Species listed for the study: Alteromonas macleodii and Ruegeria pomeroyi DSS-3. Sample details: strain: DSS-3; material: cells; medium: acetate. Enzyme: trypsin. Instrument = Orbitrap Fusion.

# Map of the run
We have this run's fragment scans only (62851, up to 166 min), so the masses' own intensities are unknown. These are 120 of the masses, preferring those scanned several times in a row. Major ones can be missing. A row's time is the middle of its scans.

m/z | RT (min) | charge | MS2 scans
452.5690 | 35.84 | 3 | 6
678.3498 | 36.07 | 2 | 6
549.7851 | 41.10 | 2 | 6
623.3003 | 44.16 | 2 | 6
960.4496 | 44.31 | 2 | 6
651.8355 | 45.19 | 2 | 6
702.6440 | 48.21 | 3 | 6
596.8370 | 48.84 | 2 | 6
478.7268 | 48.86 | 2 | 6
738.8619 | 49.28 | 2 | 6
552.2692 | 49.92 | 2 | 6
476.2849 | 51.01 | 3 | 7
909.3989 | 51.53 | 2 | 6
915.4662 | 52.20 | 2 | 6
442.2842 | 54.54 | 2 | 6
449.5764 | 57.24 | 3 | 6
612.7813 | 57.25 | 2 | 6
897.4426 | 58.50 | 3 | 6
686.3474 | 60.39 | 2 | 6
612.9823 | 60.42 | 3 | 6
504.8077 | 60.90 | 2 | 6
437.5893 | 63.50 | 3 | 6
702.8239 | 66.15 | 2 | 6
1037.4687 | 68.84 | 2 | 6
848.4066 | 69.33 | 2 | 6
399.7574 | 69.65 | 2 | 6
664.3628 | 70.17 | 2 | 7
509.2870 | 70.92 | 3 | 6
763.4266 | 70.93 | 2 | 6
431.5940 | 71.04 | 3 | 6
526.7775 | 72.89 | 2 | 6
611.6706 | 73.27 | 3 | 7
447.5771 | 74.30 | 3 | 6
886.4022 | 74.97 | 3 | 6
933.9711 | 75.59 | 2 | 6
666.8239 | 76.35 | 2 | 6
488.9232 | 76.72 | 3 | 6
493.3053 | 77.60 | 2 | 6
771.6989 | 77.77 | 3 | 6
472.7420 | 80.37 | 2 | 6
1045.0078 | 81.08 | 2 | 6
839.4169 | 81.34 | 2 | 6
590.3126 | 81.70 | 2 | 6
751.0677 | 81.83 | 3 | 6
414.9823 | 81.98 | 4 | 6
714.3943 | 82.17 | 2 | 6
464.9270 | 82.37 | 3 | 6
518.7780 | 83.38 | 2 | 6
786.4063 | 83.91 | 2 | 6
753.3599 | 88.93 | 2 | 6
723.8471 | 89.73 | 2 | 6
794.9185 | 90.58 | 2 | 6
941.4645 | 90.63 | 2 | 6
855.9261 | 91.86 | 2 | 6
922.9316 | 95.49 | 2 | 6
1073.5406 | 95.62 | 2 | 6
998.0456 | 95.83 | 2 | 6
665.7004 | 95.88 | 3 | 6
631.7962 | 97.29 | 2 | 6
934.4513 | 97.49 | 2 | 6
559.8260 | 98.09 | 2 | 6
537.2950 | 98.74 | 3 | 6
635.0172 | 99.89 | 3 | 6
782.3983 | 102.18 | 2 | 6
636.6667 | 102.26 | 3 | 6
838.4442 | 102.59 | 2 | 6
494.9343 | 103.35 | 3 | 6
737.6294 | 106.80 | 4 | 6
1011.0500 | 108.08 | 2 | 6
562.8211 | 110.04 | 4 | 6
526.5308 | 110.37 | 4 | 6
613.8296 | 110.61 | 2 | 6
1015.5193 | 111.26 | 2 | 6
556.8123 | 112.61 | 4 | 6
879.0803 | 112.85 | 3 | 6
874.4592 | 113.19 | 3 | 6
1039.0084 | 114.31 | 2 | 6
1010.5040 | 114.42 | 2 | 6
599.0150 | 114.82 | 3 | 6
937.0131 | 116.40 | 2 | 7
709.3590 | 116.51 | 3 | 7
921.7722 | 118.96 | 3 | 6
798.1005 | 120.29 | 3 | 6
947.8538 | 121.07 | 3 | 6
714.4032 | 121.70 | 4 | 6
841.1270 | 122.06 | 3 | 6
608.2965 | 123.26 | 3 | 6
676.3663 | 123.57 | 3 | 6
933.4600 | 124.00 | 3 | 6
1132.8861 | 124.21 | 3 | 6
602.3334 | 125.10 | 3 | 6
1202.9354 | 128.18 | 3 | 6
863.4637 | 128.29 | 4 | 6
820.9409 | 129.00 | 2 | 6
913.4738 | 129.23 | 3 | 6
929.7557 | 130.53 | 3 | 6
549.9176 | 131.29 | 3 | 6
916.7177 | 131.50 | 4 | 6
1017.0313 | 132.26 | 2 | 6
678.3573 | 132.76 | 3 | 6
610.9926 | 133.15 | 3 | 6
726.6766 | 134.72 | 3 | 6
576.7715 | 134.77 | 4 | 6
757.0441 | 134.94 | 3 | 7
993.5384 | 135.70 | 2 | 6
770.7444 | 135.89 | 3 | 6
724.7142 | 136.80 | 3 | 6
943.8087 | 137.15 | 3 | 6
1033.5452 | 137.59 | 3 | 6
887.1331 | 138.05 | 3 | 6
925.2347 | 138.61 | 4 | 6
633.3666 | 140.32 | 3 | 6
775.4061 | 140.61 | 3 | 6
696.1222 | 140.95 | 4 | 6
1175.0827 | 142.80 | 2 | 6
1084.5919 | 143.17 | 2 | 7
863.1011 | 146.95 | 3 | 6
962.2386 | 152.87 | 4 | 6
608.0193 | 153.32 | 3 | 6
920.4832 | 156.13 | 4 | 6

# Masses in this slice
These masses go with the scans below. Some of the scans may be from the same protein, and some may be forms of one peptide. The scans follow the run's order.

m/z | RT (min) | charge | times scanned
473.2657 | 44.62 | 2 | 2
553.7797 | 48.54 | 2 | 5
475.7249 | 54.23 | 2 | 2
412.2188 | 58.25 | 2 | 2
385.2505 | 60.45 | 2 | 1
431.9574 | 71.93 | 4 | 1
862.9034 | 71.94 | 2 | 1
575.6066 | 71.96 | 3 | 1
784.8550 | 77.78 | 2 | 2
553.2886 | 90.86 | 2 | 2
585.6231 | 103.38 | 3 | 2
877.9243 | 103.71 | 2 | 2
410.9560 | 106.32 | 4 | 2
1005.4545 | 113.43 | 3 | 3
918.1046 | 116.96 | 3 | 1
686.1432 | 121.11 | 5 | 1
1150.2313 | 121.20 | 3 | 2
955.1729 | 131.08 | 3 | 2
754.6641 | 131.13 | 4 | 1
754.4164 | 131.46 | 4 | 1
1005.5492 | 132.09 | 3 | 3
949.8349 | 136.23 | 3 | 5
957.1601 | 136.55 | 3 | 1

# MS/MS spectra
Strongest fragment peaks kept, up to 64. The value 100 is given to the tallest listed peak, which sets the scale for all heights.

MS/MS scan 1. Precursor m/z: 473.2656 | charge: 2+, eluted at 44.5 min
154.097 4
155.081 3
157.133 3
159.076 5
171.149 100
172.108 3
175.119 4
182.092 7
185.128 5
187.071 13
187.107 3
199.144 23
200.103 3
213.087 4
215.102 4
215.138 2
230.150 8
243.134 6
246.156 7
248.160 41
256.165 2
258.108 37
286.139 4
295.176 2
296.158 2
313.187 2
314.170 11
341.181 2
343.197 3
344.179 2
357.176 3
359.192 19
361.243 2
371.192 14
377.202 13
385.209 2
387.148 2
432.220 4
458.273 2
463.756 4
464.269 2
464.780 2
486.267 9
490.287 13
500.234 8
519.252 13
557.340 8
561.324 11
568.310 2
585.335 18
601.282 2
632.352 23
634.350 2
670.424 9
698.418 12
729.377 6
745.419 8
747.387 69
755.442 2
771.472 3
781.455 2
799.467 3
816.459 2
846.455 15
Interpreted peaks: 248.160 = y2 +TK, 377.202 = y3 +E, 490.287 = y4 +L, 561.324 = y5 +A, 747.387 = y7 +DA, 846.455 = y8 +V, 199.144 = b2 +VV, 314.170 = b3 +D, 385.209 = b4 +A, 230.150 = y2-18, 359.192 = y3-18, 729.377 = y7-18, 296.158 = b3-18, 171.149 = a2, 157.133 = internal AL-28, 159.076 = internal DA-28, 185.128 = internal AL, 187.071 = internal DA, 187.107 = internal VD-28, 215.102 = internal VD, 215.138 = internal LE-28, 243.134 = internal LE, 256.165 = internal AAL, 258.108 = internal DAA, 286.139 = internal VDA, 344.179 = internal LET, 357.176 = internal VDAA, 371.192 = internal DAAL
Match: VVDAALETK, 0.99
Protein: Ribosome-recycling factor (frr, Q5LSV2)
Likely interfering peptide: RDTLVLTK, charge 2, m/z 473.29; its peaks: 361.243 = y3, 486.267 = b4, 585.335 = b5, 698.418 = b6, 799.467 = b7

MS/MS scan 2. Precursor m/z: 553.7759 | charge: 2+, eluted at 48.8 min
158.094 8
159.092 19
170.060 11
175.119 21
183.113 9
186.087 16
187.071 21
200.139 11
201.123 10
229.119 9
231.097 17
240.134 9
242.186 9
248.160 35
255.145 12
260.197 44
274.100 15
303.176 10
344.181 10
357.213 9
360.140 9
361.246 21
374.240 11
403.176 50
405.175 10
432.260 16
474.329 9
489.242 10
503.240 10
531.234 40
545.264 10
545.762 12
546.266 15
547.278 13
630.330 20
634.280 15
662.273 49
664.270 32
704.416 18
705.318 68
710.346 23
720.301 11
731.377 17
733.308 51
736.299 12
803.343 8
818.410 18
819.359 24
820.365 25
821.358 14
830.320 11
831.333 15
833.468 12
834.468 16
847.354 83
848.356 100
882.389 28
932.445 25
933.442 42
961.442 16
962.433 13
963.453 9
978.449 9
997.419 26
Interpreted peaks: 260.197 = y2 +LK, 374.240 = y3 +N, 403.176 = b3 +RMD, 531.234 = b5 +GA, 662.273 = b6 +M, 733.308 = b7 +A, 847.354 = b8 +N, 242.186 = y2-18, 357.213 = y3-17, 630.330 = y6-17, 344.181 = y7-17^2, 830.320 = b8-17, 503.240 = a5, 634.280 = a6, 705.318 = a7, 819.359 = a8, 545.264 = precursor-17^2, 545.762 = precursor-17^2+i, 546.266 = precursor-17^2+2i, 820.365 = a8+i
Match: RMDGAMANLK, 0.99
Protein: Ribosome-recycling factor (frr, Q5LSV2)

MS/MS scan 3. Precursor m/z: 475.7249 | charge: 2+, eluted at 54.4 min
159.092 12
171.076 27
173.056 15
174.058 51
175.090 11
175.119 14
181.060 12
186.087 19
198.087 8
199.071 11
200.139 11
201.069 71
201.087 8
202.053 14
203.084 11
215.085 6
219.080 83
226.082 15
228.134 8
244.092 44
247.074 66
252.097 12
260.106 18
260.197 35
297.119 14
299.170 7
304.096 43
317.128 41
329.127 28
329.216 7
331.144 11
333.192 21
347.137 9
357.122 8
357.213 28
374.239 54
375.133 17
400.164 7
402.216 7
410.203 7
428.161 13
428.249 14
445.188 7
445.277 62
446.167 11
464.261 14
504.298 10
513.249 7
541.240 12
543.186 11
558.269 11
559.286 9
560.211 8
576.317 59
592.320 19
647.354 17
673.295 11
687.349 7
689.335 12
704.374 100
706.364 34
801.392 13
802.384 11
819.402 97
Compared with scan 2, the neutral mass is about 156.10 Da lighter. Recurring here: that scan's y2 and y3. Shifted by that mass: scan 2's b3 to 247.074 (b2 here), b5 to 375.133 (b4 here).
Interpreted peaks: 260.197 = y2 +LK, 374.239 = y3 +N, 445.277 = y4 +A, 576.317 = y5 +M, 647.354 = y6 +A, 704.374 = y7 +G, 819.402 = y8 +D, 410.203 = y8^2, 247.074 = b2 +MD, 304.096 = b3 +G, 375.133 = b4 +A, 357.213 = y3-17, 428.249 = y4-17, 559.286 = y5-17, 687.349 = y7-17, 801.392 = y8-18, 357.122 = b4-18, 219.080 = a2, 347.137 = a4, 173.056 = internal DG, 175.090 = internal AM-28, 186.087 = internal AN, 200.139 = internal NL-28, 203.084 = internal AM, 228.134 = internal NL, 244.092 = internal DGA, 260.106 = internal GAM, 299.170 = internal ANL, 317.128 = internal MAN, 331.144 = internal GAMA
Match: MDGAMANLK, 0.99
Protein: Ribosome-recycling factor (frr, Q5LSV2)

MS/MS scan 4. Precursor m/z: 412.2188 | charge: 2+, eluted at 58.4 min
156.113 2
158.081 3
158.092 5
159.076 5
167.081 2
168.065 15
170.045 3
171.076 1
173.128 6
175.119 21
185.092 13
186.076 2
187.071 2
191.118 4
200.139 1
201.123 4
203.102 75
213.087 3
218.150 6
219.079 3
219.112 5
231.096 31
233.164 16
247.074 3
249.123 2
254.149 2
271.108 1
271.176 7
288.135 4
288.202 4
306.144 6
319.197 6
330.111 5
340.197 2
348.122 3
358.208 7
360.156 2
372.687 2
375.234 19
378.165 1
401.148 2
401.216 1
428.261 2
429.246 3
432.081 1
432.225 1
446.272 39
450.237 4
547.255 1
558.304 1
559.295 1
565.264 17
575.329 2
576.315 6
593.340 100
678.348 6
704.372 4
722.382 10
Interpreted peaks: 175.119 = y1 +R, 288.202 = y2 +L, 375.234 = y3 +S, 446.272 = y4 +A, 593.340 = y5 +F, 722.382 = y6 +E, 231.096 = b2 +TE, 378.165 = b3 +F, 158.092 = y1-17, 271.176 = y2-17, 358.208 = y3-17, 428.261 = y4-18, 429.246 = y4-17, 575.329 = y5-18, 576.315 = y5-17, 704.372 = y6-18, 213.087 = b2-18, 360.156 = b3-18, 203.102 = a2, 159.076 = internal AS, 173.128 = internal SL-28, 191.118 = internal FA-28, 201.123 = internal SL, 219.112 = internal FA, 288.135 = internal FAS-18, 306.144 = internal FAS
Match: TEFASLR, 0.99
Protein: Ribosome-recycling factor (frr, Q5LSV2)

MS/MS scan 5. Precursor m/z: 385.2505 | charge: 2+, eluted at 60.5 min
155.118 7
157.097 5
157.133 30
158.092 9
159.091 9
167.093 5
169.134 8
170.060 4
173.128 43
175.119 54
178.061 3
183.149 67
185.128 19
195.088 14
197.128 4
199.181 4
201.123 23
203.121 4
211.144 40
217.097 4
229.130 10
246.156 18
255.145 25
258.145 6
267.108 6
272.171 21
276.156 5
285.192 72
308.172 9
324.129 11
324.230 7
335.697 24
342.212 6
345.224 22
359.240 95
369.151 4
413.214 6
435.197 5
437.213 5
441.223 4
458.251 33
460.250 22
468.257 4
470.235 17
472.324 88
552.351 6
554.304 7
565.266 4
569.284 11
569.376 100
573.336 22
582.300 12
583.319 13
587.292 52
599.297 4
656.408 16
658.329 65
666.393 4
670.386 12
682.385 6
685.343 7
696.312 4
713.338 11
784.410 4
Interpreted peaks: 175.119 = y1 +R, 246.156 = y2 +A, 359.240 = y3 +I, 472.324 = y4 +L, 569.376 = y5 +P, 285.192 = y5^2, 656.408 = y6 +S, 201.123 = b2 +LS, 158.092 = y1-17, 229.130 = y2-17, 342.212 = y3-17, 552.351 = y5-17, 173.128 = a2, 157.133 = internal IA-28, 183.149 = internal PL-28, 185.128 = internal IA, 211.144 = internal PL, 324.230 = internal PLI
Match: LSPLIAR, 0.99
Protein: S-adenosyl-L-methionine methyltransferase (SPO0549, Q5LVZ5)
Likely interfering peptide: VPLDGLR, charge 2, m/z 385.23; its peaks: 197.128 = b2, 345.224 = y3, 460.250 = y4, 573.336 = y5, 670.386 = y6

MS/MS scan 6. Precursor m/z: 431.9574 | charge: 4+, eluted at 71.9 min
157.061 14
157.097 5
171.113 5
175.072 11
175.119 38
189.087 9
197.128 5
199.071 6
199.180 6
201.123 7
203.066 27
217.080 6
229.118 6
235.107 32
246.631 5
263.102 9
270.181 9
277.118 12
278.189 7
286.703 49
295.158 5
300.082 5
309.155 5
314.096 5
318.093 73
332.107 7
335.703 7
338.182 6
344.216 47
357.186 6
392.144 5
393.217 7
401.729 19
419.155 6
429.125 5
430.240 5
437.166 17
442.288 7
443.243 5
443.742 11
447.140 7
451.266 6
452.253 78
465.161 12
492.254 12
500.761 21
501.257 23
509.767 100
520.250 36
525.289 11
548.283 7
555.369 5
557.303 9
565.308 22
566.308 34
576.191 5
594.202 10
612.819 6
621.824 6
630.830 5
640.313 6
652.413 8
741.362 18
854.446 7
Interpreted peaks: 175.119 = y1 +R, 286.703 = y4^2 +LKR, 344.216 = y5^2 +D, 401.729 = y6^2 +D, 452.253 = y7^2 +T, 509.767 = y8^2 +D, 566.308 = y9^2 +L, 630.830 = y10^2 +E, 203.066 = b2 +SD, 318.093 = b3 +D, 465.161 = b4 +F, 594.202 = b5 +E, 442.288 = y3-17, 555.369 = y4-17, 278.189 = y4-17^2, 335.703 = y5-17^2, 393.217 = y6-17^2, 443.243 = y7-18^2, 443.742 = y7-17^2, 500.761 = y8-18^2, 501.257 = y8-17^2, 557.303 = y9-18^2, 621.824 = y10-18^2, 300.082 = b3-18, 576.191 = b5-18, 175.072 = a2, 437.166 = a4, 189.087 = internal DT-28, 199.071 = internal DT-18, 201.123 = internal LD-28, 217.080 = internal DT, 229.118 = internal LD, 235.107 = internal DF-28, 263.102 = internal DF, 277.118 = internal FE, 314.096 = internal DTD-18, 332.107 = internal DTD, 392.144 = internal DFE
Match: SDDFELDTDDLKRR, 0.99
Protein: Ribosome-recycling factor (frr, Q5LSV2)
Likely interfering peptide: GIGVLITDHNVR, charge 3, m/z 431.91; its peaks: 171.113 = b2, 525.289 = y4, 640.313 = y5, 741.362 = y6, 854.446 = y7

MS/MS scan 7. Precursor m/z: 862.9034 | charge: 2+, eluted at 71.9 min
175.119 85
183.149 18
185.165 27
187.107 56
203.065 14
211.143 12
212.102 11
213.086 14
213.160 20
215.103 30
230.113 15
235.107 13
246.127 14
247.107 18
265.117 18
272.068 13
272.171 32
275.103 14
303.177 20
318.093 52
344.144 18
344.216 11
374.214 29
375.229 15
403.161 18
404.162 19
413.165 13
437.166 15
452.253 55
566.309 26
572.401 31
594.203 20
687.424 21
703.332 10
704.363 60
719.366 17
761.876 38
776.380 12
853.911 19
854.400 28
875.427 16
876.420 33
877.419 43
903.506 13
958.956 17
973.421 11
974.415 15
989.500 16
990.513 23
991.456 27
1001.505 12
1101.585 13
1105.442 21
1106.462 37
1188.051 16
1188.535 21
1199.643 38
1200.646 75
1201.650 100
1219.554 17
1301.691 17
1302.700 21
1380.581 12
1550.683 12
The same neutral mass as scan 6, at another charge and at about the same time. Shared peaks include scan 6's b2, b3, b5, y1, y7^2 and y9^2.
Interpreted peaks: 175.119 = y1 +R, 572.401 = y4 +LKR, 687.424 = y5 +D, 903.506 = y7 +TD, 452.253 = y7^2, 566.309 = y9^2 +LD, 704.363 = y11^2 +FE, 761.876 = y12^2 +D, 203.065 = b2 +SD, 318.093 = b3 +D, 594.203 = b5 +FE, 1550.683 = b13, 1001.505 = y8-17, 854.400 = precursor-17^2, 344.144 = internal DDL
Match: SDDFELDTDDLKRR, 0.99
Protein: Ribosome-recycling factor (frr, Q5LSV2)

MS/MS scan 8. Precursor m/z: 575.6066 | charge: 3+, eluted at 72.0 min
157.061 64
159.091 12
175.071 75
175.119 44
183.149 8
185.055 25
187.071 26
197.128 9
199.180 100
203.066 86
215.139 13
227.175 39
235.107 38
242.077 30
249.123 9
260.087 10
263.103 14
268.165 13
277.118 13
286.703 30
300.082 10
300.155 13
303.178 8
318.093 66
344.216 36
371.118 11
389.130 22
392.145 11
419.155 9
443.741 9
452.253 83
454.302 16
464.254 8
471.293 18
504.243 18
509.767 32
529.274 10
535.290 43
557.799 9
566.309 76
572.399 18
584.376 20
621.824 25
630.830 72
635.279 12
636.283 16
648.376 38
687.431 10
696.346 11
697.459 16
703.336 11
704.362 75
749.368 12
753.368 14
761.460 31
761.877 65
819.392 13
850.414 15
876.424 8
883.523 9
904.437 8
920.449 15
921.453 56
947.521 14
The same neutral mass as scan 6, in a different charge state and at about the same time. Shared peaks include that scan's b3, y1, y4^2, y5^2, y7^2, y8^2, y9^2 and y10^2.
Interpreted peaks: 175.119 = y1 +R, 572.399 = y4 +LKR, 286.703 = y4^2, 687.431 = y5 +D, 344.216 = y5^2, 452.253 = y7^2 +TD, 509.767 = y8^2 +D, 566.309 = y9^2 +L, 630.830 = y10^2 +E, 704.362 = y11^2 +F, 761.877 = y12^2 +D, 819.392 = y13^2 +D, 203.066 = b2 +SD, 318.093 = b3 +D, 443.741 = y7-17^2, 557.799 = y9-17^2, 621.824 = y10-18^2, 753.368 = y12-17^2, 185.055 = b2-18, 300.082 = b3-18, 175.071 = a2, 235.107 = internal DF-28, 249.123 = internal FE-28, 263.103 = internal DF, 277.118 = internal FE, 392.145 = internal DFE
Match: SDDFELDTDDLKRR, 0.99
Protein: Ribosome-recycling factor (frr, Q5LSV2)

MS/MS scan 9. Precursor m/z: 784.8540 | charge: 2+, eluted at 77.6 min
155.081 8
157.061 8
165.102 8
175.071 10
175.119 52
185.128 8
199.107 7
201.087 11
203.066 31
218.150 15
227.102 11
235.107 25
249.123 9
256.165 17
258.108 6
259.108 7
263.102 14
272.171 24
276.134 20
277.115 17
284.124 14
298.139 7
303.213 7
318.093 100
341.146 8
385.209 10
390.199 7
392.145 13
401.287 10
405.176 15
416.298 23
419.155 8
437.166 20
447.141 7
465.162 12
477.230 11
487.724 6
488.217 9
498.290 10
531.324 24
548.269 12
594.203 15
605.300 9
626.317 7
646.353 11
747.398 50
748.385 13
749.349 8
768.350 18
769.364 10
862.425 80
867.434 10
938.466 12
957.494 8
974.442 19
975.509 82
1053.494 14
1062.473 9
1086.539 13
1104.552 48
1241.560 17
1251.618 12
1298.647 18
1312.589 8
Against scan 7, the neutral mass is about 156.10 Da lighter. The peaks in common include scan 7's b2, b3, b5 and y1. Shifted by that mass, divided by the ion's charge: scan 7's y4 to 416.298 (y3 here), y5 to 531.324 (y4 here), y7 to 747.398 (y6 here), y11^2 to 626.317 (y10^2 here).
Interpreted peaks: 175.119 = y1 +R, 303.213 = y2 +K, 416.298 = y3 +L, 531.324 = y4 +D, 646.353 = y5 +D, 747.398 = y6 +T, 862.425 = y7 +D, 975.509 = y8 +L, 1104.552 = y9 +E, 1251.618 = y10 +F, 626.317 = y10^2, 203.066 = b2 +SD, 318.093 = b3 +D, 465.162 = b4 +F, 594.203 = b5 +E, 957.494 = y8-18, 1086.539 = y9-18, 175.071 = a2, 437.166 = a4, 235.107 = internal DF-28, 249.123 = internal FE-28, 259.108 = internal FE-18, 263.102 = internal DF, 277.115 = internal FE, 390.199 = internal FEL, 392.145 = internal DFE
Match: SDDFELDTDDLKR, 0.99
Protein: Ribosome-recycling factor (frr, Q5LSV2)

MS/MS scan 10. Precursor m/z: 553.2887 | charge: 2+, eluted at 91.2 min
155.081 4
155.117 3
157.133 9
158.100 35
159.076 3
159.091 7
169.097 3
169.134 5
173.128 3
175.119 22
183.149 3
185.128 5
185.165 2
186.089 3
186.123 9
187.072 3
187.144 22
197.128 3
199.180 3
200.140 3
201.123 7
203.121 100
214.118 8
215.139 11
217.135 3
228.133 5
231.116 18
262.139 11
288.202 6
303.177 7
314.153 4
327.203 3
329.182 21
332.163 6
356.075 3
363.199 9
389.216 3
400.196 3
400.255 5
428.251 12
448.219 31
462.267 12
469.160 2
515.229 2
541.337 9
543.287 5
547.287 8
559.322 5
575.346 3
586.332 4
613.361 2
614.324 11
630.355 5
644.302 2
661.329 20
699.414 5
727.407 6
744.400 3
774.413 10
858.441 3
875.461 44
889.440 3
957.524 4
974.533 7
Interpreted peaks: 262.139 = y2 +DK, 448.219 = y3 +W, 547.287 = y4 +V, 661.329 = y5 +N, 774.413 = y6 +I, 875.461 = y7 +T, 974.533 = y8 +V, 231.116 = b2 +MV, 332.163 = b3 +T, 644.302 = y5-17, 858.441 = y7-17, 314.153 = b3-18, 203.121 = a2, 173.128 = internal VT-28, 186.123 = internal NV-28, 187.144 = internal TI-28, 197.128 = internal TI-18, 200.140 = internal IN-28, 201.123 = internal VT, 214.118 = internal NV, 215.139 = internal TI, 228.133 = internal IN, 327.203 = internal INV, 329.182 = internal TIN, 400.196 = internal NVW, 428.251 = internal VTIN, 159.091 = W immonium
Match: MVTINVWDK, 0.99
Protein: Ribosome-recycling factor (frr, Q5LSV2)

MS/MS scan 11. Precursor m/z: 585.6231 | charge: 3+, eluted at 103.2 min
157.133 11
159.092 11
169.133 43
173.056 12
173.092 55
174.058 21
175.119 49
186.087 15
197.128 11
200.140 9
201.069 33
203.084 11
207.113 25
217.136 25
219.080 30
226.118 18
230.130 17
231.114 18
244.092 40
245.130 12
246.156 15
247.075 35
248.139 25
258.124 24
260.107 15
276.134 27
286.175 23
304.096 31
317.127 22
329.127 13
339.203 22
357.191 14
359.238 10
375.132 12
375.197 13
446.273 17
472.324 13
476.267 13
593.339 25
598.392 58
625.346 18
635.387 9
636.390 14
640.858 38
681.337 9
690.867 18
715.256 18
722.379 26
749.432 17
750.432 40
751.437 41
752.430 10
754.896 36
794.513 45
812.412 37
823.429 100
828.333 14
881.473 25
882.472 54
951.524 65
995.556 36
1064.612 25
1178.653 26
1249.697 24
Relative to scan 3, this peptide measures about 804.41 Da heavier. Recurring here: scan 3's b2, b3 and b4. Moved by the same mass, divided by the ion's charge: scan 3's y2 to 1064.612 (y9 here), y3 to 1178.653 (y10 here), y4 to 1249.697 (y11 here), y8^2 to 812.412 (y15^2 here).
Interpreted peaks: 175.119 = y1 +R, 446.273 = y4 +ASL, 593.339 = y5 +F, 722.379 = y6 +E, 823.429 = y7 +T, 951.524 = y8 +K, 476.267 = y8^2, 1064.612 = y9 +L, 1178.653 = y10 +N, 1249.697 = y11 +A, 625.346 = y11^2, 690.867 = y12^2 +M, 754.896 = y14^2 +GA, 812.412 = y15^2 +D, 247.075 = b2 +MD, 304.096 = b3 +G, 375.132 = b4 +A, 219.080 = a2, 244.092 = internal DGA, 260.107 = internal GAM, 317.127 = internal MAN
Match: MDGAMANLKTEFASLR, 0.99
Protein: Ribosome-recycling factor (frr, Q5LSV2)

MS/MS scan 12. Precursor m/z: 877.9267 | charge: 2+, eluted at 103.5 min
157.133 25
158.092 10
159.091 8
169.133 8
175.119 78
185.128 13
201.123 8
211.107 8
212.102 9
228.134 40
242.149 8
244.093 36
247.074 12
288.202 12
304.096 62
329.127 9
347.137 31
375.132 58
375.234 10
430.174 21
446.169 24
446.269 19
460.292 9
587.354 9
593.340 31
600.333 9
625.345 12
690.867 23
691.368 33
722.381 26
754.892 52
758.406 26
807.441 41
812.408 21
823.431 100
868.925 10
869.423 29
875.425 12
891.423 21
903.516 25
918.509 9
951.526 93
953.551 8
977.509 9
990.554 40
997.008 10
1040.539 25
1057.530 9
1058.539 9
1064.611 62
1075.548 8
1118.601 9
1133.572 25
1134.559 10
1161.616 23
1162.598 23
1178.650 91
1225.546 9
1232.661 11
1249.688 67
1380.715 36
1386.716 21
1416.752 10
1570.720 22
The same neutral mass as scan 11, at another charge and at about the same time. The peaks in common include scan 11's y8, y9, y10, y11, y11^2, y12^2, y14^2 and y15^2.
Interpreted peaks: 175.119 = y1 +R, 288.202 = y2 +L, 375.234 = y3 +S, 446.269 = y4 +A, 593.340 = y5 +F, 722.381 = y6 +E, 823.431 = y7 +T, 951.526 = y8 +K, 1064.611 = y9 +L, 1178.650 = y10 +N, 1249.688 = y11 +A, 625.345 = y11^2, 1380.715 = y12 +M, 690.867 = y12^2, 754.892 = y14^2 +GA, 812.408 = y15^2 +D, 247.074 = b2 +MD, 304.096 = b3 +G, 375.132 = b4 +A, 158.092 = y1-17, 1161.616 = y10-17, 1232.661 = y11-17, 347.137 = a4, 868.925 = precursor-18^2, 869.423 = precursor-17^2, 201.123 = internal SL, 228.134 = internal NL, 244.093 = internal DGA, 691.368 = y12^2+i
Match: MDGAMANLKTEFASLR, 0.90
Protein: Ribosome-recycling factor (frr, Q5LSV2)

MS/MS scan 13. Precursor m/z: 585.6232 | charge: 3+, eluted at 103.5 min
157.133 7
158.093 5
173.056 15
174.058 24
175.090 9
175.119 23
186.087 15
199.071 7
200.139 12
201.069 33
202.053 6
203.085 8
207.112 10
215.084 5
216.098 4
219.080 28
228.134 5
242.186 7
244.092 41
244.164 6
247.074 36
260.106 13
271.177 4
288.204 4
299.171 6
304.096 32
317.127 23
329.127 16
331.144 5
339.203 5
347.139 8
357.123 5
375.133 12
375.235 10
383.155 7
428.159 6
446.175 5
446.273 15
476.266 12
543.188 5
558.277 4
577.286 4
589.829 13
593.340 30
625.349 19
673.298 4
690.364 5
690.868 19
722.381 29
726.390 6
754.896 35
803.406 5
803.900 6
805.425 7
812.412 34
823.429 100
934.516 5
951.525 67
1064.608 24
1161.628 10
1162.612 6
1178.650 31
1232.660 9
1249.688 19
The same precursor as scan 11 and at about the same time. The peaks in common include that scan's y8^2, y9, y10, y11, y11^2, y12^2, y14^2 and y15^2.
Interpreted peaks: 175.119 = y1 +R, 288.204 = y2 +L, 375.235 = y3 +S, 446.273 = y4 +A, 593.340 = y5 +F, 722.381 = y6 +E, 823.429 = y7 +T, 951.525 = y8 +K, 476.266 = y8^2, 1064.608 = y9 +L, 1178.650 = y10 +N, 589.829 = y10^2, 1249.688 = y11 +A, 625.349 = y11^2, 690.868 = y12^2 +M, 726.390 = y13^2 +A, 754.896 = y14^2 +G, 812.412 = y15^2 +D, 247.074 = b2 +MD, 304.096 = b3 +G, 375.133 = b4 +A, 158.093 = y1-17, 271.177 = y2-17, 805.425 = y7-18, 1161.628 = y10-17, 1232.660 = y11-17, 803.406 = y15-18^2, 803.900 = y15-17^2, 357.123 = b4-18, 219.080 = a2, 347.139 = a4, 173.056 = internal DG, 175.090 = internal AM-28, 186.087 = internal AN, 200.139 = internal NL-28, 203.085 = internal AM, 228.134 = internal NL, 242.186 = internal LK, 244.092 = internal DGA, 260.106 = internal GAM, 299.171 = internal ANL, 317.127 = internal MAN, 331.144 = internal GAMA
Match: MDGAMANLKTEFASLR, 0.99
Protein: Ribosome-recycling factor (frr, Q5LSV2)

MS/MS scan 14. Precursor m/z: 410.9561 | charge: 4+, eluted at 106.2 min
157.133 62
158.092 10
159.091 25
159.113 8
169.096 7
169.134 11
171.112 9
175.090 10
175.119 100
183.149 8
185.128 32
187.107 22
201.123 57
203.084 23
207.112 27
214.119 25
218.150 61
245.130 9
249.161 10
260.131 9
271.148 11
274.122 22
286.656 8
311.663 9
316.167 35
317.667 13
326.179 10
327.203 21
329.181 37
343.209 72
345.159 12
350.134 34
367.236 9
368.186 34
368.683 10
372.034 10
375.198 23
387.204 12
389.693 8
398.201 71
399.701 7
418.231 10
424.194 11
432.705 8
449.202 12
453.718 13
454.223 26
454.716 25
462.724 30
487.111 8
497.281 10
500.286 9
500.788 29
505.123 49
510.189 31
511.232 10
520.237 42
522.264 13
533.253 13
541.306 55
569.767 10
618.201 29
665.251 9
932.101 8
Interpreted peaks: no ion series assigned
Match: unknown

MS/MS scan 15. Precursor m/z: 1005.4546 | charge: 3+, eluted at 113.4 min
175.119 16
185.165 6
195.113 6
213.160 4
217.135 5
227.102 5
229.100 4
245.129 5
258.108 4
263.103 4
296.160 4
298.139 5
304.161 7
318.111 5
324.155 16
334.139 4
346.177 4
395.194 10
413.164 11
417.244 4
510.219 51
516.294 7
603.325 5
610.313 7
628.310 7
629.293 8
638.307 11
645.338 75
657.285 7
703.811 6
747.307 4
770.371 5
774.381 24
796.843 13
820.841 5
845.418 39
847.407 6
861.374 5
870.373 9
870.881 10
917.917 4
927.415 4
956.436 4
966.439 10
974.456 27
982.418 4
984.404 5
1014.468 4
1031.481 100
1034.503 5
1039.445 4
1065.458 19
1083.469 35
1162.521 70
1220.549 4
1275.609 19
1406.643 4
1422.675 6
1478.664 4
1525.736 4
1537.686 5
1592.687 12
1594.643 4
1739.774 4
Interpreted peaks: 175.119 = y1 +R, 304.161 = y2 +E, 417.244 = y3 +L, 645.338 = y5 +PM, 774.381 = y6 +E, 845.418 = y7 +A, 974.456 = y8 +E, 1031.481 = y9 +G, 1162.521 = y10 +M, 1275.609 = y11 +L, 1422.675 = y12 +F, 1537.686 = y13 +D, 917.917 = y16^2 +PEA, 966.439 = y17^2 +P, 213.160 = b2 +VL, 638.307 = b5 +QC(cam)H, 982.418 = b8 +PSC(cam), 1083.469 = b9 +T, 703.811 = b12^2 +PPE, 1592.687 = b14 +AD, 796.843 = b14^2, 870.373 = b15^2 +F, 628.310 = y5-17, 1065.458 = b9-18, 861.374 = b15-18^2, 185.165 = a2, 610.313 = a5, 195.113 = internal PP, 227.102 = internal PE, 229.100 = internal PM, 258.108 = internal GEA, 263.103 = internal DF, 296.160 = internal TPP, 298.139 = internal PEA, 318.111 = internal MGE, 324.155 = internal PPE, 334.139 = internal ADF, 395.194 = internal PPEA, 413.164 = internal PEAD, 510.219 = internal PPEAD, 657.285 = internal PPEADF, 870.881 = b15^2+i
Match: VLQC(cam)HPSC(cam)TPPEADFLMGEAEPMLER, 0.99
Protein: S-adenosyl-L-methionine methyltransferase (SPO0549, Q5LVZ5)

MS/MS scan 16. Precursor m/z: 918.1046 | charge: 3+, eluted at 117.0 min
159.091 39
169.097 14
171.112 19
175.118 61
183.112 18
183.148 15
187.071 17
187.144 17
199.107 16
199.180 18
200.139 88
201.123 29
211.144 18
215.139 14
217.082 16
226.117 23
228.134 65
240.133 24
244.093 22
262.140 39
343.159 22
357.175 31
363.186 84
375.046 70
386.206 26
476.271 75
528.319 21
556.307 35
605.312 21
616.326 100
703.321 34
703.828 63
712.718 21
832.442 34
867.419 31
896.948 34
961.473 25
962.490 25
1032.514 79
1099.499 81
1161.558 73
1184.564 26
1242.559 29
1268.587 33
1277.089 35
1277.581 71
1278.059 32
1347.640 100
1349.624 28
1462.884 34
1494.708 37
Interpreted peaks: 262.140 = y2 +DK, 363.186 = y3 +T, 476.271 = y4 +L, 605.312 = y5 +E, 832.442 = y7 +VQ, 961.473 = y8 +E, 1032.514 = y9 +A, 1161.558 = y10 +E, 1347.640 = y11 +W, 1494.708 = y12 +F, 1277.089 = y22^2, 200.139 = b2 +AK, 386.206 = b4 +AD, 556.307 = b6 +GI, 867.419 = y14-17^2, 183.112 = b2-17, 171.112 = internal GI, 187.071 = internal AD, 187.144 = internal LT-28, 201.123 = internal IS, 215.139 = internal LT, 217.082 = internal SE, 228.134 = internal VQ, 244.093 = internal DQ, 357.175 = internal EVQ, 159.091 = W immonium, 1277.581 = y22^2+i
Match: AKADGISEDDQKFWEAEVQELTDK, 0.99
Protein: Ribosome-recycling factor (frr, Q5LSV2)

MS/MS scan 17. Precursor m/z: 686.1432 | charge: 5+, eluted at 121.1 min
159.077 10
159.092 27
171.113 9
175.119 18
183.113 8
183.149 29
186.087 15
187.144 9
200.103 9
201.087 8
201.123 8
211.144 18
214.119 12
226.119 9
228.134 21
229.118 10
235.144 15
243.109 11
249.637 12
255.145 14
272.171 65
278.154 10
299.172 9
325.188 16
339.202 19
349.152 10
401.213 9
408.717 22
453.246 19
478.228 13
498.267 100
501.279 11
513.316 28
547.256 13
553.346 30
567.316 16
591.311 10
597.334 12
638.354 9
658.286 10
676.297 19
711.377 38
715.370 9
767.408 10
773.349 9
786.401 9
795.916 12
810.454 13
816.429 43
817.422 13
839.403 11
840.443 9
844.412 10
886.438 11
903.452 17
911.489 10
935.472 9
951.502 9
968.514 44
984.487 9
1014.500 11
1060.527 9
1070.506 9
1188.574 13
Interpreted peaks: 175.119 = y1 +R, 272.171 = y2 +P, 401.213 = y3 +E, 498.267 = y4 +P, 249.637 = y4^2, 597.334 = y5 +V, 299.172 = y5^2, 711.377 = y6 +N, 810.454 = y7 +V, 911.489 = y8 +T, 968.514 = y9 +G, 159.077 = b2 +AS, 547.256 = b6, 676.297 = b7 +E, 773.349 = b8 +P, 886.438 = b9 +I, 1014.500 = b10 +Q, 255.145 = y2-17, 951.502 = y9-17, 658.286 = b7-18, 171.113 = internal IG, 183.113 = internal TV-18, 183.149 = internal PI-28, 186.087 = internal GQ, 201.087 = internal EA, 201.123 = internal TV, 211.144 = internal PI, 214.119 = internal VN, 228.134 = internal QV, 229.118 = internal VE, 243.109 = internal NQ, 325.188 = internal PIN, 339.202 = internal PIQ, 349.152 = internal YGQ, 453.246 = internal PINQ, 567.316 = internal PIQVE, 638.354 = internal PIQVEA
Match: ASGSMLEPIQVEAYGQMTPINQIGTVNVPEPR, 0.99
Protein: Ribosome-recycling factor (frr, Q5LSV2)

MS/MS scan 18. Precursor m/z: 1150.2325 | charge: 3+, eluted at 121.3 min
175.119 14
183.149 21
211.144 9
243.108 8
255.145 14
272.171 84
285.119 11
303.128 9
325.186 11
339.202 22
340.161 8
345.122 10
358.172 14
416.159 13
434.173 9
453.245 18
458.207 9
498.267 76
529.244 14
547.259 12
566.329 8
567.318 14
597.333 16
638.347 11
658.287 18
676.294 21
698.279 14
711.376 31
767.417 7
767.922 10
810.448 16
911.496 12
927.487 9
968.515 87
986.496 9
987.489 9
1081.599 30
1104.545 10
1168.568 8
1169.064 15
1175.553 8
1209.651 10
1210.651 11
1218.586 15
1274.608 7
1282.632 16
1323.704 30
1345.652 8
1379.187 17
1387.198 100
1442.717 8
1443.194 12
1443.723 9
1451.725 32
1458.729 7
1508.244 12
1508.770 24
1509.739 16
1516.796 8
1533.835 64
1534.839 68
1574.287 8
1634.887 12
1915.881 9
Compared with scan 17, the neutral mass is about 22.00 Da heavier. The peaks in common include that scan's y1, y2, y4, y5, y6, y7, y8 and y9.
Interpreted peaks: 175.119 = y1 +R, 272.171 = y2 +P, 498.267 = y4 +PE, 597.333 = y5 +V, 711.376 = y6 +N, 810.448 = y7 +V, 911.496 = y8 +T, 968.515 = y9 +G, 1081.599 = y10 +I, 1209.651 = y11 +Q, 1323.704 = y12 +N, 1533.835 = y14 +PI, 767.417 = y14^2, 1634.887 = y15 +T, 1168.568 = y21^2, 1387.198 = y25^2, 1451.725 = y26^2 +E, 1508.244 = y27^2 +L, 303.128 = b4, 434.173 = b5 +M, 547.259 = b6 +L, 676.294 = b7 +E, 1915.881 = b18, 255.145 = y2-17, 1516.796 = y14-17, 1442.717 = y26-18^2, 1443.194 = y26-17^2, 285.119 = b4-18, 416.159 = b5-18, 529.244 = b6-18, 658.287 = b7-18, 183.149 = internal PI-28, 211.144 = internal PI, 243.108 = internal NQ, 325.186 = internal PIN, 339.202 = internal PIQ, 453.245 = internal PINQ, 458.207 = internal QMTP, 566.329 = internal PINQI, 767.922 = y14^2+i, 1169.064 = y21^2+i, 1210.651 = y11+i, 1534.839 = y14+i
Match: ASGSMLEPIQVEAYGQMTPINQIGTVNVPEPR plus a sodium ion in place of a proton (+21.982 Da), site not determined, 0.90
Protein: Ribosome-recycling factor (frr, Q5LSV2)

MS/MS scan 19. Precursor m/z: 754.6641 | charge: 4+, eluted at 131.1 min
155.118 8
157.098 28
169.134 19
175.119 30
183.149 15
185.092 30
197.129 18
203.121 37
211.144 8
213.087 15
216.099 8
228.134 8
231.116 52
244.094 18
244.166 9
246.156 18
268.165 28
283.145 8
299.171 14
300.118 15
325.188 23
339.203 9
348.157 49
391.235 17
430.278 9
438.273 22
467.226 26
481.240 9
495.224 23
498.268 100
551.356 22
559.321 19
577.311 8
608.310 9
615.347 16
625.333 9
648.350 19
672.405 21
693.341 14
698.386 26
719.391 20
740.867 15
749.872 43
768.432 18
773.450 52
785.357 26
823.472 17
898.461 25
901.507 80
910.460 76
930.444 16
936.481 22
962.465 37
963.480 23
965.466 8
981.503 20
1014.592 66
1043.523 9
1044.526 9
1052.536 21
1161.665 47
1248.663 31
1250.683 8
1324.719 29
Interpreted peaks: 175.119 = y1 +R, 498.268 = y4 +PPE, 698.386 = y6 +SI, 910.460 = y8 +PD, 981.503 = y9 +A, 1052.536 = y10 +A, 1248.663 = y12 +PV, 231.116 = b2 +VM, 481.240 = y4-17, 963.480 = y9-18, 203.121 = a2, 228.134 = internal GGL, 268.165 = internal PVA, 300.118 = internal PDS, 325.188 = internal PGGL, 339.203 = internal QPL, 438.273 = internal QPLV, 551.356 = internal PGGLII, 615.347 = internal PLVGFT
Match: VMVPGGLIISGQPLVGFTPVAAPDSIPPER at M+1, 0.85
Protein: S-adenosyl-L-methionine methyltransferase (SPO0549, Q5LVZ5)

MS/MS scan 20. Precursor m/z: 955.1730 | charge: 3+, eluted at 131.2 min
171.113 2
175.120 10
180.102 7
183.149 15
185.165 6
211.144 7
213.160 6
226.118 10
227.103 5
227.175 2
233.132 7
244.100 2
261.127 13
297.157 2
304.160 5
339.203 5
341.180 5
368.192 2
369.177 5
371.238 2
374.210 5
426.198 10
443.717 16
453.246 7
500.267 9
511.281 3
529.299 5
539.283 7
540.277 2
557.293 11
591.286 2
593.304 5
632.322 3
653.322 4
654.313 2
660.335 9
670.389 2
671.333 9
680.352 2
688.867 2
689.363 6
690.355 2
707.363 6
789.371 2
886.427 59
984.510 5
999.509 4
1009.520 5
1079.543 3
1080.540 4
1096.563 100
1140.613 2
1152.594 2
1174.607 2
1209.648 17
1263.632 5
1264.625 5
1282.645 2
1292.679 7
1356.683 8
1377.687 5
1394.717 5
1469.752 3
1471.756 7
Interpreted peaks: 175.120 = y1 +R, 304.160 = y2 +E, 660.335 = y5 +LNE, 789.371 = y6 +E, 886.427 = y7 +P, 443.717 = y7^2, 999.509 = y8 +I, 500.267 = y8^2, 1096.563 = y9 +P, 1209.648 = y10 +L, 1356.683 = y11 +M(ox), 1469.752 = y12 +I, 984.510 = y17^2, 557.293 = b6, 671.333 = b7 +N, 1009.520 = b10 +PQL, 1394.717 = b14, 1079.543 = y9-17, 540.277 = y9-17^2, 1292.679 = y11-64, 369.177 = b4-18, 426.198 = b5-18, 539.283 = b6-18, 653.322 = b7-18, 654.313 = b7-17, 1263.632 = b13-18, 1264.625 = b13-17, 1377.687 = b14-17, 529.299 = a6, 171.113 = internal GL, 183.149 = internal LP-28, 211.144 = internal LP, 226.118 = internal PQ, 227.103 = internal PE, 227.175 = internal II, 233.132 = internal IM(ox)-28, 261.127 = internal IM(ox), 339.203 = internal PQL, 374.210 = internal IIM(ox), 453.246 = internal INPQ
Match: ESGLGINPQLNGTIIM(ox)LPIPELNEER, 0.90
Protein: Ribosome-recycling factor (frr, Q5LSV2)

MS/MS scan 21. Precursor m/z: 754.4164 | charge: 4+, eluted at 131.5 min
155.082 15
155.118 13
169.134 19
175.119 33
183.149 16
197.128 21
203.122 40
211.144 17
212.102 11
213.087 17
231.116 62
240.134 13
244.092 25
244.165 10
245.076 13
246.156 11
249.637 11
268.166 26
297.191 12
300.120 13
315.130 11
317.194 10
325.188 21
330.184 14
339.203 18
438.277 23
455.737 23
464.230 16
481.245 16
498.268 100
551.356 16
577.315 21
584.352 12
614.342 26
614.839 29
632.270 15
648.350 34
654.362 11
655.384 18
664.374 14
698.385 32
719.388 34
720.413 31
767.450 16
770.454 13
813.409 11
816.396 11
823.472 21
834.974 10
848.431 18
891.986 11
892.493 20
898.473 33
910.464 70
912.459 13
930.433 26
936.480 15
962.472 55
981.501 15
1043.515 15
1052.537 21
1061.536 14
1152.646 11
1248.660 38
Interpreted peaks: 175.119 = y1 +R, 498.268 = y4 +PPE, 249.637 = y4^2, 698.385 = y6 +SI, 813.409 = y7 +D, 910.464 = y8 +P, 455.737 = y8^2, 981.501 = y9 +A, 1052.537 = y10 +A, 1248.660 = y12 +PV, 231.116 = b2 +VM, 330.184 = b3 +V, 654.362 = b7, 767.450 = b8 +I, 1152.646 = b12, 481.245 = y4-17, 203.122 = a2, 212.102 = internal PGG, 240.134 = internal AAP, 268.166 = internal PVA, 300.120 = internal PDS, 325.188 = internal PGGL, 339.203 = internal QPL, 551.356 = internal PGGLII
Match: VMVPGGLIISGQPLVGFTPVAAPDSIPPER, 0.90
Protein: S-adenosyl-L-methionine methyltransferase (SPO0549, Q5LVZ5)

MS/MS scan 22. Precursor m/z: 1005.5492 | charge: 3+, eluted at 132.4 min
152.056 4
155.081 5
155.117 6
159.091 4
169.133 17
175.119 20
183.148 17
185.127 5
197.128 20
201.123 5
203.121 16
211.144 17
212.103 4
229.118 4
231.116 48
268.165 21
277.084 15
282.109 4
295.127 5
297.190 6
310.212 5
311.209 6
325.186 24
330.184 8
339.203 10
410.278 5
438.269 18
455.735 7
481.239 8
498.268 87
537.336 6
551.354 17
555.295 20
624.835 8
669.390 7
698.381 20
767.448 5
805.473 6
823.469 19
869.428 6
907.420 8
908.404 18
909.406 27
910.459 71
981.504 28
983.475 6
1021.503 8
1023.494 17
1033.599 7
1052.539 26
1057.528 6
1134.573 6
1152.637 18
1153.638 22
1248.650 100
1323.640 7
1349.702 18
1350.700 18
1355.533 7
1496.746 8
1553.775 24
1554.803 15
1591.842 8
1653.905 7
The same neutral mass as scan 21, at another charge. The peaks in common include that scan's y1, y4, y6, y8, y8^2, y9, y10 and y12.
Interpreted peaks: 175.119 = y1 +R, 498.268 = y4 +PPE, 698.381 = y6 +SI, 910.459 = y8 +PD, 455.735 = y8^2, 981.504 = y9 +A, 1052.539 = y10 +A, 1248.650 = y12 +PV, 624.835 = y12^2, 1349.702 = y13 +T, 1496.746 = y14 +F, 1553.775 = y15 +G, 231.116 = b2 +VM, 330.184 = b3 +V, 767.448 = b8, 1152.637 = b12, 481.239 = y4-17, 1134.573 = y11-17, 203.121 = a2, 155.081 = internal PG, 169.133 = internal VP-28, 183.148 = internal PL-28, 197.128 = internal VP, 201.123 = internal IS, 211.144 = internal PL, 212.103 = internal PGG, 268.165 = internal PVA, 310.212 = internal PLV, 325.186 = internal PGGL, 339.203 = internal QPL, 438.269 = internal QPLV, 551.354 = internal PGGLII, 1153.638 = b12+i, 1350.700 = y13+i
Match: VMVPGGLIISGQPLVGFTPVAAPDSIPPER, 0.90
Protein: S-adenosyl-L-methionine methyltransferase (SPO0549, Q5LVZ5)

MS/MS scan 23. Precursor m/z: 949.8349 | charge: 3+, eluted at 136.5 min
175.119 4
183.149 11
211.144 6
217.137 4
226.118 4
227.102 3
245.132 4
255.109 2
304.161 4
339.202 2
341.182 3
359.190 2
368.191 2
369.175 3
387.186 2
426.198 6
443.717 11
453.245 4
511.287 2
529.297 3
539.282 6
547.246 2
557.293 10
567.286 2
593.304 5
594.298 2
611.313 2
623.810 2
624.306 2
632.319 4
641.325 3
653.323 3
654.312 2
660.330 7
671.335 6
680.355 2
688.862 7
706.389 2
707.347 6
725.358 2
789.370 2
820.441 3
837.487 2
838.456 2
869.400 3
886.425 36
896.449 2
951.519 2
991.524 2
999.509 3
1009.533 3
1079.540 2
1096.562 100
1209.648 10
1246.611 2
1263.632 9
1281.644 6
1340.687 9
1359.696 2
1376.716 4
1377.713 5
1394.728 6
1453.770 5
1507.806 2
Against scan 20, this peptide measures about 16.01 Da lighter. Recurring here: scan 20's y2, y5, y6, y7, y7^2, y8, y9 and y10. Shifted by that mass: that scan's y11 to 1340.687.
Interpreted peaks: 175.119 = y1 +R, 304.161 = y2 +E, 547.246 = y4 +NE, 660.330 = y5 +L, 789.370 = y6 +E, 886.425 = y7 +P, 443.717 = y7^2, 999.509 = y8 +I, 1096.562 = y9 +P, 1209.648 = y10 +L, 1340.687 = y11 +M, 1453.770 = y12 +I, 387.186 = b4, 557.293 = b6 +GI, 671.335 = b7 +N, 896.449 = b9 +PQ, 1009.533 = b10 +L, 1281.644 = b13 +NGT, 1394.728 = b14 +I, 1507.806 = b15 +I, 869.400 = y7-17, 1079.540 = y9-17, 369.175 = b4-18, 426.198 = b5-18, 539.282 = b6-18, 653.323 = b7-18, 654.312 = b7-17, 991.524 = b10-18, 1263.632 = b13-18, 1376.716 = b14-18, 359.190 = a4, 529.297 = a6, 183.149 = internal LP-28, 211.144 = internal LP, 217.137 = internal IM-28, 226.118 = internal PQ, 227.102 = internal PE, 245.132 = internal IM, 339.202 = internal PQL, 453.245 = internal INPQ, 611.313 = internal PQLNGT, 1377.713 = b14-18+i
Match: ESGLGINPQLNGTIIMLPIPELNEER, 0.99
Protein: Ribosome-recycling factor (frr, Q5LSV2)

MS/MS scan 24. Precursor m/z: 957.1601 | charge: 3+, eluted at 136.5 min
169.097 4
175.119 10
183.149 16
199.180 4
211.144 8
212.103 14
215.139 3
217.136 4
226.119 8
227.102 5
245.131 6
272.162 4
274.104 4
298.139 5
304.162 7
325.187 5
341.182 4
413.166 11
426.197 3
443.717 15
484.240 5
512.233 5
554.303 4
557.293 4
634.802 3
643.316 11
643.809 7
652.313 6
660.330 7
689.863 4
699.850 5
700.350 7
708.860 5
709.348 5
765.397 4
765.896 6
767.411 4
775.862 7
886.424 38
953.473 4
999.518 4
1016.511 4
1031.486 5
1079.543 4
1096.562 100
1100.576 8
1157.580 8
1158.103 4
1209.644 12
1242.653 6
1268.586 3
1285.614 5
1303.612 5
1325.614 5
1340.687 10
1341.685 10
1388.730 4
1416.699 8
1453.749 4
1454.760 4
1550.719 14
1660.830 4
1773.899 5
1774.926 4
Interpreted peaks: no ion series assigned
Match: no reliable match

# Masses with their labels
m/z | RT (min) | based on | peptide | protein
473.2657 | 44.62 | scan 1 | VVDAALETK | frr
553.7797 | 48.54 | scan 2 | RMDGAMANLK | frr
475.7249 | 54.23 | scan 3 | MDGAMANLK | frr
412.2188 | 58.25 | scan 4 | TEFASLR | frr
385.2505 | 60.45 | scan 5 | LSPLIAR | S-adenosyl-L-methionine methyltransferase (Q5LVZ5)
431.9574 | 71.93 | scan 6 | SDDFELDTDDLKRR | frr
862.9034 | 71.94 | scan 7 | SDDFELDTDDLKRR | frr
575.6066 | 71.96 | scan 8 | SDDFELDTDDLKRR | frr
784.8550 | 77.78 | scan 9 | SDDFELDTDDLKR | frr
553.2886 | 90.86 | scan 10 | MVTINVWDK | frr
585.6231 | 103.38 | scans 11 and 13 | MDGAMANLKTEFASLR | frr
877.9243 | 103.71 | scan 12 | MDGAMANLKTEFASLR | frr
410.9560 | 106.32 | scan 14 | unassigned | -
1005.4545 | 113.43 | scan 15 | VLQC(cam)HPSC(cam)TPPEADFLMGEAEPMLER | S-adenosyl-L-methionine methyltransferase (Q5LVZ5)
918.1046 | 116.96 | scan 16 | AKADGISEDDQKFWEAEVQELTDK | frr
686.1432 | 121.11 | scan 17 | ASGSMLEPIQVEAYGQMTPINQIGTVNVPEPR | frr
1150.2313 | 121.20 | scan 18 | ASGSMLEPIQVEAYGQMTPINQIGTVNVPEPR with a sodium ion in place of a proton (+21.982 Da); the site is not settled | frr
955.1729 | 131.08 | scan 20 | ESGLGINPQLNGTIIM(ox)LPIPELNEER | frr
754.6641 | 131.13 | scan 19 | VMVPGGLIISGQPLVGFTPVAAPDSIPPER at M+1 | S-adenosyl-L-methionine methyltransferase (Q5LVZ5)
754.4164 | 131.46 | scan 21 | VMVPGGLIISGQPLVGFTPVAAPDSIPPER | S-adenosyl-L-methionine methyltransferase (Q5LVZ5)
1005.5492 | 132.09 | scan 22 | VMVPGGLIISGQPLVGFTPVAAPDSIPPER | S-adenosyl-L-methionine methyltransferase (Q5LVZ5)
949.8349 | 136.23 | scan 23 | ESGLGINPQLNGTIIMLPIPELNEER | frr
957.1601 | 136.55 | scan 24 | unassigned | -

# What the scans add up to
- Scans 1, 2, 3, 4, 6, 7, 8, 9, 10, 11, 12, 13, 16, 17, 18, 20 and 23: 11 peptides of Ribosome-recycling factor (frr, Q5LSV2). These scans cover residues 2-31, 35-75, 87-112, 145-168 and 172-180 of its 187 residues.
- Scans 5, 15, 19, 21 and 22: 3 peptides of S-adenosyl-L-methionine methyltransferase (SPO0549, Q5LVZ5). These scans cover residues 71-96 and 126-162 of its 168 residues.